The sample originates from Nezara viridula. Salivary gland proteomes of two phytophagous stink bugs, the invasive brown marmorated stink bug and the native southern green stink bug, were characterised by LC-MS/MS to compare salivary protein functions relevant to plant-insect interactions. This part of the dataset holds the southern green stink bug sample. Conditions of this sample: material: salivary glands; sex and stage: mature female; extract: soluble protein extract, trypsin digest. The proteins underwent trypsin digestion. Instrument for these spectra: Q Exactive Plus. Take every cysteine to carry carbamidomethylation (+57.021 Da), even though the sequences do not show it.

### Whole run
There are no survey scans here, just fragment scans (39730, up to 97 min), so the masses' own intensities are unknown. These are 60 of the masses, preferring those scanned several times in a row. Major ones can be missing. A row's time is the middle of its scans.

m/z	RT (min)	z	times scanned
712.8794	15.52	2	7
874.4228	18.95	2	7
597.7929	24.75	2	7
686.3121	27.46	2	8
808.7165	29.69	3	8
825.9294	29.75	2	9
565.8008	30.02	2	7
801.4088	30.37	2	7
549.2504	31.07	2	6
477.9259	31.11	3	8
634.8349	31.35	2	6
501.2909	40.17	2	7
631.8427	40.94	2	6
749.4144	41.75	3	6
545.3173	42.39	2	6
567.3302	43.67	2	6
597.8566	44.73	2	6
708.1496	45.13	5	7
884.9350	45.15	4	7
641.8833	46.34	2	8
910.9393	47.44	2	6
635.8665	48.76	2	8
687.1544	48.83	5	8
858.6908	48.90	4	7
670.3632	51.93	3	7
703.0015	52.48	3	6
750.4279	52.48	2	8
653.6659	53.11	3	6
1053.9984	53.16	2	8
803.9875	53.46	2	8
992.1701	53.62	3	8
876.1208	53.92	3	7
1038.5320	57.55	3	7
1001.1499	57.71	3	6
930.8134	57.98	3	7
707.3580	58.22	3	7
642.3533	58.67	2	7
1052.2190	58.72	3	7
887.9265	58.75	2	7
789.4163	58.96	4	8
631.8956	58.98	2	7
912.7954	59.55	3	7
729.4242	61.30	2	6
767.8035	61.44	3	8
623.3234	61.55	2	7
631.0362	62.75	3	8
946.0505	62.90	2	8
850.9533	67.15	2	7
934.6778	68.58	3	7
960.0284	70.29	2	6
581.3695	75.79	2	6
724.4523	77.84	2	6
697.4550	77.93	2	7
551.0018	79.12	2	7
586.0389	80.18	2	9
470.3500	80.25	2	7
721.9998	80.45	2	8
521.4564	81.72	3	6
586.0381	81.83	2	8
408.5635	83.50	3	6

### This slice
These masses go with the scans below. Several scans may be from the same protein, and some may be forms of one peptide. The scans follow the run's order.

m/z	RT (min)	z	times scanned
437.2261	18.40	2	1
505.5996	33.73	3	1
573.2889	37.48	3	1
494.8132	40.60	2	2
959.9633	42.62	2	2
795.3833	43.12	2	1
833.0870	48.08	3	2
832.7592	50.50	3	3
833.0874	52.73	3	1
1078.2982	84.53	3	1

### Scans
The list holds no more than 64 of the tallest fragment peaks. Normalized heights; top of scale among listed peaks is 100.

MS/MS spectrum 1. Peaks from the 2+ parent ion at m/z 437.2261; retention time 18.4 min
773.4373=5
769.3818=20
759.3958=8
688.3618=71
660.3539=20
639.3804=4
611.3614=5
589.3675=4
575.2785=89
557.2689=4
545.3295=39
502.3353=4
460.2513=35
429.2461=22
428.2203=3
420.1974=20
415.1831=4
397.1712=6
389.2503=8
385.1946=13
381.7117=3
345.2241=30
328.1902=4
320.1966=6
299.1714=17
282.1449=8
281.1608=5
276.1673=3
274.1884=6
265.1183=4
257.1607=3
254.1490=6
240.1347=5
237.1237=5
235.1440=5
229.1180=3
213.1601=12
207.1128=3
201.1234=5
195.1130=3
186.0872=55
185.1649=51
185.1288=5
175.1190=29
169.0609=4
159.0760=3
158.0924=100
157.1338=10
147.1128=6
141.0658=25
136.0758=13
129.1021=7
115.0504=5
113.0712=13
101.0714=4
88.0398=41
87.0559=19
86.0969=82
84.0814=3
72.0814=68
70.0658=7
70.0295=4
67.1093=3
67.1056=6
Interpretation: NALDDAVR
Conf.: 99%
Source protein: Signal peptidase complex subunit 2 (NEZAVI_LOCUS6497, A0A9P0H6V2)
Peak labels: [(158.0924, "a2"), (575.2785, "y5"), (86.0969, "L/I immonium"), (688.3618, "y6"), (72.0814, "V immonium"), (186.0872, "b2"), (88.0398, "D immonium"), (460.2513, "y4"), (345.2241, "y3"), (175.1190, "y1"), (87.0559, "a1"), (299.1714, "b3"), (157.1338, "internal AL-CO"), (282.1449, "b3-NH3"), (759.3958, "y7"), (397.1712, "b4-NH3"), (274.1884, "y2"), (185.1288, "internal AL"), (201.1234, "internal LD-CO"), (281.1608, "b3-H2O"), (557.2689, "y5-H2O"), (415.1831, "internal ALDD"), (169.0609, "b2-NH3"), (229.1180, "internal LD"), (428.2203, "precursor-H2O 2+"), (257.1607, "y2-NH3")]

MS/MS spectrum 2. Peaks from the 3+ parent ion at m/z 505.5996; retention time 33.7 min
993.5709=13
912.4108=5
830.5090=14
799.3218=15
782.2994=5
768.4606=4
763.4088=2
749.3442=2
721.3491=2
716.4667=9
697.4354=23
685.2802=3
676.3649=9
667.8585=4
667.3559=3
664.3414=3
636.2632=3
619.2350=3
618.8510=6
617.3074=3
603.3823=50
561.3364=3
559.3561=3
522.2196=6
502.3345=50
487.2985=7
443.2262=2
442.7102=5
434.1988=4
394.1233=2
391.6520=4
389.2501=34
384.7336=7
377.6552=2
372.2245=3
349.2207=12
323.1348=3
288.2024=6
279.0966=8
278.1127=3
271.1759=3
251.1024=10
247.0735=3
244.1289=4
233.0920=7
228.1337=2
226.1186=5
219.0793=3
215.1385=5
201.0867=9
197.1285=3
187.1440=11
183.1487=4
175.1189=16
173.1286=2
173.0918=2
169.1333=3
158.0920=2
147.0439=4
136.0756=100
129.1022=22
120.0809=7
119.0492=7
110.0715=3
Interpretation: YDDKYNLTLTIR
Conf.: 99%
Source protein: Signal peptidase complex subunit 2 (NEZAVI_LOCUS6497, A0A9P0H6V2)
Peak labels: [(136.0756, "Y immonium"), (603.3823, "y5"), (502.3345, "y4"), (389.2501, "y3"), (175.1189, "y1"), (799.3218, "b6"), (830.5090, "y7"), (993.5709, "y8"), (187.1440, "internal LT-CO"), (251.1024, "a2"), (676.3649, "y11 2+"), (716.4667, "y6"), (279.0966, "b2"), (618.8510, "y10 2+"), (522.2196, "b4"), (288.2024, "y2"), (215.1385, "internal LT"), (912.4108, "b7"), (782.2994, "b6-NH3"), (244.1289, "internal DK"), (391.6520, "b6-NH3 2+"), (667.8585, "y11-H2O 2+ 13C"), (561.3364, "y9 2+"), (372.2245, "y3-NH3"), (271.1759, "y2-NH3"), (685.2802, "b5"), (278.1127, "internal YN"), (197.1285, "internal LT-H2O"), (667.3559, "y11-H2O 2+"), (158.0920, "y1-NH3"), (394.1233, "b3"), (228.1337, "internal NL")]

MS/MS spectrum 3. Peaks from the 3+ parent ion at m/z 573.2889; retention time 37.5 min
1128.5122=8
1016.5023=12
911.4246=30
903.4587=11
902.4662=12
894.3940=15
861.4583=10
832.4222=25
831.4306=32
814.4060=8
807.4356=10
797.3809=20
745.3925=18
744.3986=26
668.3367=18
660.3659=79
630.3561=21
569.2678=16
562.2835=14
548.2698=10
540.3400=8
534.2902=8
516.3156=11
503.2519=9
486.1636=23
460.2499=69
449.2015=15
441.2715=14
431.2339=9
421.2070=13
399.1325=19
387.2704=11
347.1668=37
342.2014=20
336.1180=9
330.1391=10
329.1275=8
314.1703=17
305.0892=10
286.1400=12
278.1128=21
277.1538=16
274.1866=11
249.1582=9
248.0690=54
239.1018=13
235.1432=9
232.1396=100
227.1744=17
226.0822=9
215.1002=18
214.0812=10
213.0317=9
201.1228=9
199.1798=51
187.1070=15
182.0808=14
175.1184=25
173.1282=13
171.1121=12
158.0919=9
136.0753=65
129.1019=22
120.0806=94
Interpretation: KYNYVENFSLIDGR
Conf.: 99%
Source protein: Signal peptidase complex subunit 2 (NEZAVI_LOCUS6497, A0A9P0H6V2)
Peak labels: [(232.1396, "y2"), (120.0806, "F immonium"), (660.3659, "y6"), (460.2499, "y4"), (136.0753, "Y immonium"), (199.1798, "internal LI-CO"), (347.1668, "y3"), (911.4246, "b7"), (175.1184, "y1"), (278.1128, "internal YN"), (797.3809, "b6"), (342.2014, "internal LID"), (668.3367, "b5"), (227.1744, "internal LI"), (569.2678, "b4"), (894.3940, "b7-NH3"), (173.1282, "internal SL-CO"), (286.1400, "internal IDG"), (903.4587, "y8-H2O"), (330.1391, "y3-NH3"), (807.4356, "y7"), (158.0919, "y1-NH3"), (201.1228, "internal SL")]

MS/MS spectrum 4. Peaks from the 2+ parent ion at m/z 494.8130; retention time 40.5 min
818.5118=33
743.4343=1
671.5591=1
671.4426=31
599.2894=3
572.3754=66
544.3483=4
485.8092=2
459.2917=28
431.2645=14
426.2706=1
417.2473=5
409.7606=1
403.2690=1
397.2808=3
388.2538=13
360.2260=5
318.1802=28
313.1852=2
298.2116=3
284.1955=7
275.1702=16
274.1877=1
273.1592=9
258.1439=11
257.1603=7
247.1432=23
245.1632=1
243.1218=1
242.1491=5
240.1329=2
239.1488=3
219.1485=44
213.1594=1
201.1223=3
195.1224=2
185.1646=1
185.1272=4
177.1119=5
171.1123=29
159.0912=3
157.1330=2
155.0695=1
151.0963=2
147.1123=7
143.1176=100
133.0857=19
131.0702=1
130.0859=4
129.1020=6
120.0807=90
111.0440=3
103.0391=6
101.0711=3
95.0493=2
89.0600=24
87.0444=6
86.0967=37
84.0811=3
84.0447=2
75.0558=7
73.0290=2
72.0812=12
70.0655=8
Interpretation: GIFVIAIQK
Conf.: 99%
Source protein: Signal peptidase complex subunit 2 (NEZAVI_LOCUS6497, A0A9P0H6V2)
Peak labels: [(143.1176, "a2"), (120.0807, "F immonium"), (572.3754, "y5"), (219.1485, "internal FV-CO"), (86.0967, "L/I immonium"), (818.5118, "y7"), (671.4426, "y6"), (171.1123, "b2"), (318.1802, "b3"), (459.2917, "y4"), (247.1432, "internal FV"), (275.1702, "y2"), (431.2645, "internal FVIA"), (388.2538, "y3"), (72.0812, "V immonium"), (258.1439, "y2-NH3"), (147.1123, "y1"), (257.1603, "y2-H2O"), (284.1955, "internal VIA"), (129.1020, "y1-H2O"), (242.1491, "internal IQ"), (417.2473, "b4"), (360.2260, "internal IFV"), (185.1272, "internal IA"), (130.0859, "y1-NH3"), (101.0711, "Q immonium"), (298.2116, "internal IAI"), (84.0811, "K-NH3 immonium"), (397.2808, "internal VIAI"), (313.1852, "internal AIQ"), (84.0447, "Q-NH3 immonium"), (157.1330, "internal IA-CO"), (485.8092, "precursor-H2O 2+"), (213.1594, "internal VI"), (409.7606, "y7 2+"), (426.2706, "internal IAIQ"), (185.1646, "internal VI-CO")]

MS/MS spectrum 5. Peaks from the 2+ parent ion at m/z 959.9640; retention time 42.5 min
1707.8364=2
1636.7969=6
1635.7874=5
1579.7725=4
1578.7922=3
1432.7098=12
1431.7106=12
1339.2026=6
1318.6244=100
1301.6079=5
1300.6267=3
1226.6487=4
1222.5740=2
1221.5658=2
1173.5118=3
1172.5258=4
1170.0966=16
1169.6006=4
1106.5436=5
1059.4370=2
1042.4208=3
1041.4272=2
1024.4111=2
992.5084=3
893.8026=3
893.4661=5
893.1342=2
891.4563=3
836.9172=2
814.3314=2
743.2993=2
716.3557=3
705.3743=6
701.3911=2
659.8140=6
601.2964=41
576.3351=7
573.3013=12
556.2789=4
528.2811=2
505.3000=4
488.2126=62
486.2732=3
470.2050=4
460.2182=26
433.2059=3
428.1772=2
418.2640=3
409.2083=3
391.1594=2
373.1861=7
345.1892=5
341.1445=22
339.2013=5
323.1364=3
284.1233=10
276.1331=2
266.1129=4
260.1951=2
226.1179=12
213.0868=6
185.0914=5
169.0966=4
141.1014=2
Interpretation: DPAGFIPDNTWEASSAIK
Conf.: 99%
Source protein: Signal peptidase complex subunit 2 (NEZAVI_LOCUS6497, A0A9P0H6V2)
Peak labels: [(1318.6244, "y12"), (488.2126, "b5"), (601.2964, "b6"), (460.2182, "a5"), (341.1445, "b4"), (1432.7098, "y13 13C"), (226.1179, "internal PAG"), (1431.7106, "y13"), (573.3013, "a6"), (284.1233, "b3"), (576.3351, "y6"), (373.1861, "internal PAGF"), (659.8140, "y12 2+"), (213.0868, "b2"), (1636.7969, "y15 13C"), (705.3743, "y7"), (1635.7874, "y15"), (1106.5436, "y10"), (1301.6079, "y12-NH3"), (185.0914, "a2"), (169.0966, "internal PA"), (505.3000, "y5"), (266.1129, "b3-H2O"), (470.2050, "b5-H2O"), (891.4563, "y8"), (716.3557, "y13 2+"), (1300.6267, "y12-H2O"), (486.2732, "internal PAGFI"), (992.5084, "y9"), (1578.7922, "y14"), (323.1364, "b4-H2O"), (418.2640, "y4"), (743.2993, "internal PDNTWE"), (276.1331, "internal AGF"), (1222.5740, "y11 13C"), (1221.5658, "y11"), (428.1772, "internal PDNT"), (141.1014, "internal PA-CO"), (260.1951, "y2")]

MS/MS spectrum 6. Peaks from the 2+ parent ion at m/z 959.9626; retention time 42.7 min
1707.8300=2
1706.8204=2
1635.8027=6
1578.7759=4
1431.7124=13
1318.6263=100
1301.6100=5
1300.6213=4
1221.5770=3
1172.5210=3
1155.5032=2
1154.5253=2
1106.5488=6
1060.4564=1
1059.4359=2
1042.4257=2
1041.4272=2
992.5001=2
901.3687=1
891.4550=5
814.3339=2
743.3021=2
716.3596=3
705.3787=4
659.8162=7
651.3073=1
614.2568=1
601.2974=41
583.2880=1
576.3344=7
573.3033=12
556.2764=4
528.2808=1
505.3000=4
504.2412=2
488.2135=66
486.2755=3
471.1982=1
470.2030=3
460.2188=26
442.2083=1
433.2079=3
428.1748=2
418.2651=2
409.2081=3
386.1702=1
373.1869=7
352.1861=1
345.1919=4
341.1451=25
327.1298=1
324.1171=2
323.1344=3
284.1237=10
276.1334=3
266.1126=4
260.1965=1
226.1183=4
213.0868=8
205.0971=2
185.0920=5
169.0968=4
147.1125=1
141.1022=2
The same precursor as scan 5 and at about the same time. Shared peaks include that scan's y10, y11, y12, y12 2+, y13, y13 2+, y14 and y15.
Interpretation: DPAGFIPDNTWEASSAIK
Conf.: 99%
Source protein: Signal peptidase complex subunit 2 (NEZAVI_LOCUS6497, A0A9P0H6V2)
Peak labels: [(1318.6263, "y12"), (488.2135, "b5"), (601.2974, "b6"), (460.2188, "a5"), (341.1451, "b4"), (1431.7124, "y13"), (573.3033, "a6"), (284.1237, "b3"), (213.0868, "b2"), (659.8162, "y12 2+"), (373.1869, "internal PAGF"), (576.3344, "y6"), (1635.8027, "y15"), (1106.5488, "y10"), (185.0920, "a2"), (891.4550, "y8"), (1301.6100, "y12-NH3"), (226.1183, "internal PAG"), (705.3787, "y7"), (169.0968, "internal PA"), (1578.7759, "y14"), (505.3000, "y5"), (266.1126, "b3-H2O"), (1300.6213, "y12-H2O"), (1221.5770, "y11"), (470.2030, "b5-H2O"), (323.1344, "b4-H2O"), (716.3596, "y13 2+"), (276.1334, "internal AGF"), (743.3021, "internal PDNTWE"), (992.5001, "y9"), (418.2651, "y4"), (205.0971, "internal GF"), (428.1748, "internal PDNT"), (141.1022, "internal PA-CO"), (147.1125, "y1"), (583.2880, "b6-H2O"), (614.2568, "internal PDNTW"), (327.1298, "internal PDN"), (260.1965, "y2"), (651.3073, "y12-NH3 2+")]

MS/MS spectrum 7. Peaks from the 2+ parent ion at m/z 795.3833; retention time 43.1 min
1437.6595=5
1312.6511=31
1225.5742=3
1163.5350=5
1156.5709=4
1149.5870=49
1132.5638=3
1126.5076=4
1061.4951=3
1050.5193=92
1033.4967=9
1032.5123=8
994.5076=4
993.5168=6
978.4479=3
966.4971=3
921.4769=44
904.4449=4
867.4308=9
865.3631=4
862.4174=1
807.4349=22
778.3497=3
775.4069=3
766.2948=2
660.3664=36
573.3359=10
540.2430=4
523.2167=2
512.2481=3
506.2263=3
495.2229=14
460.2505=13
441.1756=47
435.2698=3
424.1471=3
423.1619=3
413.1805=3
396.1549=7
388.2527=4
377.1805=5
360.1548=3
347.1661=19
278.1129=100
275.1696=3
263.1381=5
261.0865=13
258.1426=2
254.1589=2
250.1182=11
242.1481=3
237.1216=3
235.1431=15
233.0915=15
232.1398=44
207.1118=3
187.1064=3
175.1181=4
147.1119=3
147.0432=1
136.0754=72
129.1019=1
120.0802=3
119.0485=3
Relative to scan 3, the neutral mass is about 128.09 Da lighter. Shared peaks include that scan's y1, y2, y3, y4, y6 and y7. Shifted by that mass: scan 3's b4 to 441.1756 (b3 here), b5 to 540.2430 (b4 here).
Interpretation: YNYVENFSLIDGR
Conf.: 99%
Source protein: Signal peptidase complex subunit 2 (NEZAVI_LOCUS6497, A0A9P0H6V2)
Peak labels: [(278.1129, "b2"), (1050.5193, "y9"), (136.0754, "Y immonium"), (1149.5870, "y10"), (441.1756, "b3"), (921.4769, "y8"), (232.1398, "y2"), (660.3664, "y6"), (1312.6511, "y11"), (807.4349, "y7"), (347.1661, "y3"), (235.1431, "internal YV-CO"), (261.0865, "b2-NH3"), (460.2505, "y4"), (250.1182, "a2"), (573.3359, "y5"), (1033.4967, "y9-NH3"), (1032.5123, "y9-H2O"), (263.1381, "internal YV"), (377.1805, "internal NYV"), (540.2430, "b4"), (175.1181, "y1"), (904.4449, "y8-NH3"), (120.0802, "F immonium"), (424.1471, "b3-NH3"), (512.2481, "a4"), (413.1805, "a3"), (506.2263, "internal NYVE"), (423.1619, "b3-H2O"), (1132.5638, "y10-NH3"), (523.2167, "b4-NH3")]

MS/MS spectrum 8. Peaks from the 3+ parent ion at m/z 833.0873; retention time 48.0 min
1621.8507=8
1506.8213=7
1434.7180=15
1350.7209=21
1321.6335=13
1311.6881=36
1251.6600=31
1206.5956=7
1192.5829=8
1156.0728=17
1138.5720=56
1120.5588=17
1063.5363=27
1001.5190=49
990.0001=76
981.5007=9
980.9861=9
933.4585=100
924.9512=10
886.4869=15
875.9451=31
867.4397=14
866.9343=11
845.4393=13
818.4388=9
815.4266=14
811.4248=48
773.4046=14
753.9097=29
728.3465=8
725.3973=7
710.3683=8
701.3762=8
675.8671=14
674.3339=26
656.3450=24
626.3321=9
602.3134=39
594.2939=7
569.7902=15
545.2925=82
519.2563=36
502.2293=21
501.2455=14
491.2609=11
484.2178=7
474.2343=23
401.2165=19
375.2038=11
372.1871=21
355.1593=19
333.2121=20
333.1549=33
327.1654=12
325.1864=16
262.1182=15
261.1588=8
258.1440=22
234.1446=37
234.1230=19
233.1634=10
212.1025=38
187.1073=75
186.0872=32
Interpretation: SVANFIDEN[Deamidated]GVVIHDLVEPDVSK
Conf.: 99%
Source protein: Signal peptidase complex subunit 2 (NEZAVI_LOCUS6497, A0A9P0H6V2)
Peak labels: [(933.4585, "y17 2+"), (545.2925, "y5"), (990.0001, "y18 2+"), (187.1073, "b2"), (1138.5720, "y10"), (1001.5190, "y9"), (811.4248, "y15 2+"), (234.1446, "y2"), (519.2563, "b5"), (333.1549, "internal ANF"), (186.0872, "internal AN"), (875.9451, "y16 2+"), (1251.6600, "y11"), (753.9097, "y14 2+"), (1063.5363, "y19 2+"), (674.3339, "y6"), (258.1440, "b3"), (1350.7209, "y12"), (502.2293, "b5-NH3"), (372.1871, "b4"), (333.2121, "y3"), (355.1593, "b4-NH3"), (234.1230, "internal NF-CO"), (1120.5588, "y20 2+"), (1156.0728, "y21 2+"), (569.7902, "y10 2+"), (262.1182, "internal NF"), (886.4869, "y8"), (867.4397, "y16-NH3 2+"), (501.2455, "b5-H2O"), (675.8671, "y12 2+"), (773.4046, "y7"), (866.9343, "y16-H2O 2+"), (375.2038, "internal NFI"), (491.2609, "a5"), (233.1634, "internal FI-CO"), (924.9512, "y17-NH3 2+"), (626.3321, "y11 2+"), (1621.8507, "y15"), (261.1588, "internal FI"), (1506.8213, "y14"), (725.3973, "y13 2+")]

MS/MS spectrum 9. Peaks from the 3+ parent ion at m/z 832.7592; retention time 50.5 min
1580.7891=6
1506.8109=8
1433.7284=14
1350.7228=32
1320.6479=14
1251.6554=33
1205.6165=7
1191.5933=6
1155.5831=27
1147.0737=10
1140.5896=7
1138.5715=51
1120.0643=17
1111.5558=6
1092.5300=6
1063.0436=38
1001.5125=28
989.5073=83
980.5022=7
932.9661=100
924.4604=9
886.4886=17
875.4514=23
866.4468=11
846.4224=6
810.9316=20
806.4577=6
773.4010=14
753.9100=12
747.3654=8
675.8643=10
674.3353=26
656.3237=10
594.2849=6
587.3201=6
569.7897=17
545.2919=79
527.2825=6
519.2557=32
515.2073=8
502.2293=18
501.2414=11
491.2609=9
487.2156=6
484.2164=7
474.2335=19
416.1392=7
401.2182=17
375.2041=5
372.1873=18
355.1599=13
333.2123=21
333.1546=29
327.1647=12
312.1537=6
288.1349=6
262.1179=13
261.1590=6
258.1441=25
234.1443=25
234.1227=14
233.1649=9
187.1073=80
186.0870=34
Against scan 8, the neutral mass is about 0.98 Da lighter. Shared peaks include that scan's y9, y10, y10 2+, y11, y12, y12 2+, y14 and y14 2+. Moved by the same mass, divided by the ion's charge: scan 8's y15 2+ to 810.9316, y16 2+ to 875.4514, y17 2+ to 932.9661, y18 2+ to 989.5073, y19 2+ to 1063.0436.
Interpretation: SVANFIDENGVVIHDLVEPDVSK
Conf.: 99%
Source protein: Signal peptidase complex subunit 2 (NEZAVI_LOCUS6497, A0A9P0H6V2)
Peak labels: [(932.9661, "y17 2+"), (989.5073, "y18 2+"), (187.1073, "b2"), (545.2919, "y5"), (1138.5715, "y10"), (1063.0436, "y19 2+"), (186.0870, "internal AN"), (1251.6554, "y11"), (1350.7228, "y12"), (519.2557, "b5"), (333.1546, "internal ANF"), (1001.5125, "y9"), (1155.5831, "y21 2+"), (674.3353, "y6"), (234.1443, "y2"), (258.1441, "b3"), (875.4514, "y16 2+"), (333.2123, "y3"), (810.9316, "y15 2+"), (502.2293, "b5-NH3"), (372.1873, "b4"), (569.7897, "y10 2+"), (1120.0643, "y20 2+"), (886.4886, "y8"), (234.1227, "internal NF-CO"), (773.4010, "y7"), (355.1599, "b4-NH3"), (262.1179, "internal NF"), (753.9100, "y14 2+"), (866.4468, "y16-H2O 2+"), (501.2414, "b5-H2O"), (675.8643, "y12 2+"), (1147.0737, "y21-NH3 2+"), (656.3237, "y6-H2O"), (233.1649, "internal FI-CO"), (491.2609, "a5"), (924.4604, "y17-NH3 2+"), (747.3654, "b7"), (1506.8109, "y14"), (416.1392, "internal DENG"), (980.5022, "y18-H2O 2+"), (312.1537, "internal PDV"), (261.1590, "internal FI"), (527.2825, "y5-H2O"), (1111.5558, "y20-NH3 2+"), (375.2041, "internal NFI")]

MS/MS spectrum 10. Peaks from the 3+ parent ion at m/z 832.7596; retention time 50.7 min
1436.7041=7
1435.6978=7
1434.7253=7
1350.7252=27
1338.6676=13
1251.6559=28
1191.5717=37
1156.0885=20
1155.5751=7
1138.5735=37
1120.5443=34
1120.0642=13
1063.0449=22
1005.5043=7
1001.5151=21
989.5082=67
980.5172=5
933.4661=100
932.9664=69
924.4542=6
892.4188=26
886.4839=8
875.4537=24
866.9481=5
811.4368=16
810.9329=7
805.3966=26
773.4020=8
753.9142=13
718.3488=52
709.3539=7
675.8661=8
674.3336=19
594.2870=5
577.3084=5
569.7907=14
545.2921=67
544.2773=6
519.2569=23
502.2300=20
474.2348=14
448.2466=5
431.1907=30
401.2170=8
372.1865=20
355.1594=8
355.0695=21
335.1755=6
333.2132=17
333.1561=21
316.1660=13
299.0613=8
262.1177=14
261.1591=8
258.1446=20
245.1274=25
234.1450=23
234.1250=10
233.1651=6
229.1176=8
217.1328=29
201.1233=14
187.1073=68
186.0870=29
The same precursor as scan 9 and at about the same time. Recurring here: scan 9's y14 2+, y15 2+, y16 2+, y17 2+, y18 2+, y19 2+, y20 2+ and y21 2+.
Interpretation: SVANFIDENGVVIHDLVEPDVSK
Conf.: 99%
Source protein: Signal peptidase complex subunit 2 (NEZAVI_LOCUS6497, A0A9P0H6V2)
Peak labels: [(933.4661, "y17 2+ 13C"), (932.9664, "y17 2+"), (187.1073, "b2"), (989.5082, "y18 2+"), (545.2921, "y5"), (1138.5735, "y10"), (186.0870, "internal AN"), (1251.6559, "y11"), (1350.7252, "y12"), (875.4537, "y16 2+"), (234.1450, "y2"), (519.2569, "b5"), (1063.0449, "y19 2+"), (1001.5151, "y9"), (333.1561, "internal ANF"), (372.1865, "b4"), (258.1446, "b3"), (502.2300, "b5-NH3"), (674.3336, "y6"), (333.2132, "y3"), (201.1233, "internal ID-CO"), (262.1177, "internal NF"), (569.7907, "y10 2+"), (753.9142, "y14 2+"), (1120.0642, "y20 2+"), (234.1250, "internal NF-CO"), (886.4839, "y8"), (675.8661, "y12 2+"), (261.1591, "internal FI"), (355.1594, "b4-NH3"), (229.1176, "internal ID"), (773.4020, "y7"), (1155.5751, "y21 2+"), (810.9329, "y15 2+"), (924.4542, "y17-NH3 2+"), (233.1651, "internal FI-CO"), (866.9481, "y16-NH3 2+")]

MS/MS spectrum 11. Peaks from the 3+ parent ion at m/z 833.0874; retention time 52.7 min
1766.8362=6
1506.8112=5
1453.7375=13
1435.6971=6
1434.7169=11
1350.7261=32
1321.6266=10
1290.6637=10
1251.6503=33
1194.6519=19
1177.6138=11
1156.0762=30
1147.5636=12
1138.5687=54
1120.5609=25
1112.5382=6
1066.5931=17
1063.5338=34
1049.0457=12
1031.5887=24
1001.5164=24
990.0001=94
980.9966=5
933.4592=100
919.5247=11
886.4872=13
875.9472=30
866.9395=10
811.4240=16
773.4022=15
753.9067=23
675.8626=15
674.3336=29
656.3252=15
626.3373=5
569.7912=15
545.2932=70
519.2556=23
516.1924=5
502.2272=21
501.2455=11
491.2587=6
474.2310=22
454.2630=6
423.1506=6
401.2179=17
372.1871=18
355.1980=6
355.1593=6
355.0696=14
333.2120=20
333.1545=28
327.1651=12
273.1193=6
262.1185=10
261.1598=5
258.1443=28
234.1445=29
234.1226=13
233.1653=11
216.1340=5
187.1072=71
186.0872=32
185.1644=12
The same precursor as scan 8, but 5 min later. Shared peaks include scan 8's y14 2+, y15 2+, y16 2+, y17 2+, y18 2+, y19 2+, y20 2+ and y21 2+.
Interpretation: SVANFIDEN[Deamidated]GVVIHDLVEPDVSK
Conf.: 99%
Source protein: Signal peptidase complex subunit 2 (NEZAVI_LOCUS6497, A0A9P0H6V2)
Peak labels: [(933.4592, "y17 2+"), (990.0001, "y18 2+"), (187.1072, "b2"), (545.2932, "y5"), (1138.5687, "y10"), (1063.5338, "y19 2+"), (1251.6503, "y11"), (186.0872, "internal AN"), (1350.7261, "y12"), (1156.0762, "y21 2+"), (875.9472, "y16 2+"), (234.1445, "y2"), (674.3336, "y6"), (258.1443, "b3"), (333.1545, "internal ANF"), (1120.5609, "y20 2+"), (1001.5164, "y9"), (519.2556, "b5"), (753.9067, "y14 2+"), (502.2272, "b5-NH3"), (333.2120, "y3"), (372.1871, "b4"), (811.4240, "y15 2+"), (569.7912, "y10 2+"), (675.8626, "y12 2+"), (773.4022, "y7"), (656.3252, "y6-H2O"), (886.4872, "y8"), (234.1226, "internal NF-CO"), (1147.5636, "y21-NH3 2+"), (233.1653, "internal FI-CO"), (501.2455, "b5-H2O"), (262.1185, "internal NF"), (866.9395, "y16-H2O 2+"), (491.2587, "a5"), (355.1593, "b4-NH3"), (216.1340, "y2-H2O"), (980.9966, "y18-H2O 2+"), (1506.8112, "y14"), (626.3373, "y11 2+"), (261.1598, "internal FI")]

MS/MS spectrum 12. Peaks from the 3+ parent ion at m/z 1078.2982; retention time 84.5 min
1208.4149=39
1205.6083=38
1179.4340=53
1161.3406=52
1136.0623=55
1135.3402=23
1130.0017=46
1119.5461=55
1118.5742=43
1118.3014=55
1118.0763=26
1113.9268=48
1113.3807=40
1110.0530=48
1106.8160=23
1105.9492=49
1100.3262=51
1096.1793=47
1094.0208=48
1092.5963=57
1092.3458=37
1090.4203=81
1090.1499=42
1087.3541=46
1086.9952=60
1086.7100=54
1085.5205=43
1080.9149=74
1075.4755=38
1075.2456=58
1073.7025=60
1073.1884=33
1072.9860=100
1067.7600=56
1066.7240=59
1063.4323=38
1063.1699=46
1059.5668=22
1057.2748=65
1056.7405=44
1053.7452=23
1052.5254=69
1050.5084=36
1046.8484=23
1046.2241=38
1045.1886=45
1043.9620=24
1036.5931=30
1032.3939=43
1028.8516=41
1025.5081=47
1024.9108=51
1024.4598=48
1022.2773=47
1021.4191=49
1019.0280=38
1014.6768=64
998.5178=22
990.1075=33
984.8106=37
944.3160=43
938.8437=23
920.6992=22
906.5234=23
Interpretation: no confident match

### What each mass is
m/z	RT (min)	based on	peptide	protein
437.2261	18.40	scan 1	NALDDAVR	Signal peptidase complex subunit 2 (A0A9P0H6V2)
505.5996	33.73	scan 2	YDDKYNLTLTIR	Signal peptidase complex subunit 2 (A0A9P0H6V2)
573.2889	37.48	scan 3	KYNYVENFSLIDGR	Signal peptidase complex subunit 2 (A0A9P0H6V2)
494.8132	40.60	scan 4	GIFVIAIQK	Signal peptidase complex subunit 2 (A0A9P0H6V2)
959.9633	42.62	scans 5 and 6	DPAGFIPDNTWEASSAIK	Signal peptidase complex subunit 2 (A0A9P0H6V2)
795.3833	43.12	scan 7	YNYVENFSLIDGR	Signal peptidase complex subunit 2 (A0A9P0H6V2)
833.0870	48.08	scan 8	SVANFIDEN[Deamidated]GVVIHDLVEPDVSK	Signal peptidase complex subunit 2 (A0A9P0H6V2)
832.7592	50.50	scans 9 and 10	SVANFIDENGVVIHDLVEPDVSK	Signal peptidase complex subunit 2 (A0A9P0H6V2)
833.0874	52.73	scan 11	SVANFIDEN[Deamidated]GVVIHDLVEPDVSK	Signal peptidase complex subunit 2 (A0A9P0H6V2)
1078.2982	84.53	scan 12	unlabelled	-

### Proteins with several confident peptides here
- Scans 1, 2, 3, 4, 5, 6, 7, 8, 9, 10 and 11: 7 peptides of Signal peptidase complex subunit 2 (NEZAVI_LOCUS6497, A0A9P0H6V2). These scans cover residues 25-32, 38-51, 105-131, 133-144 and 159-181 of its 193 residues.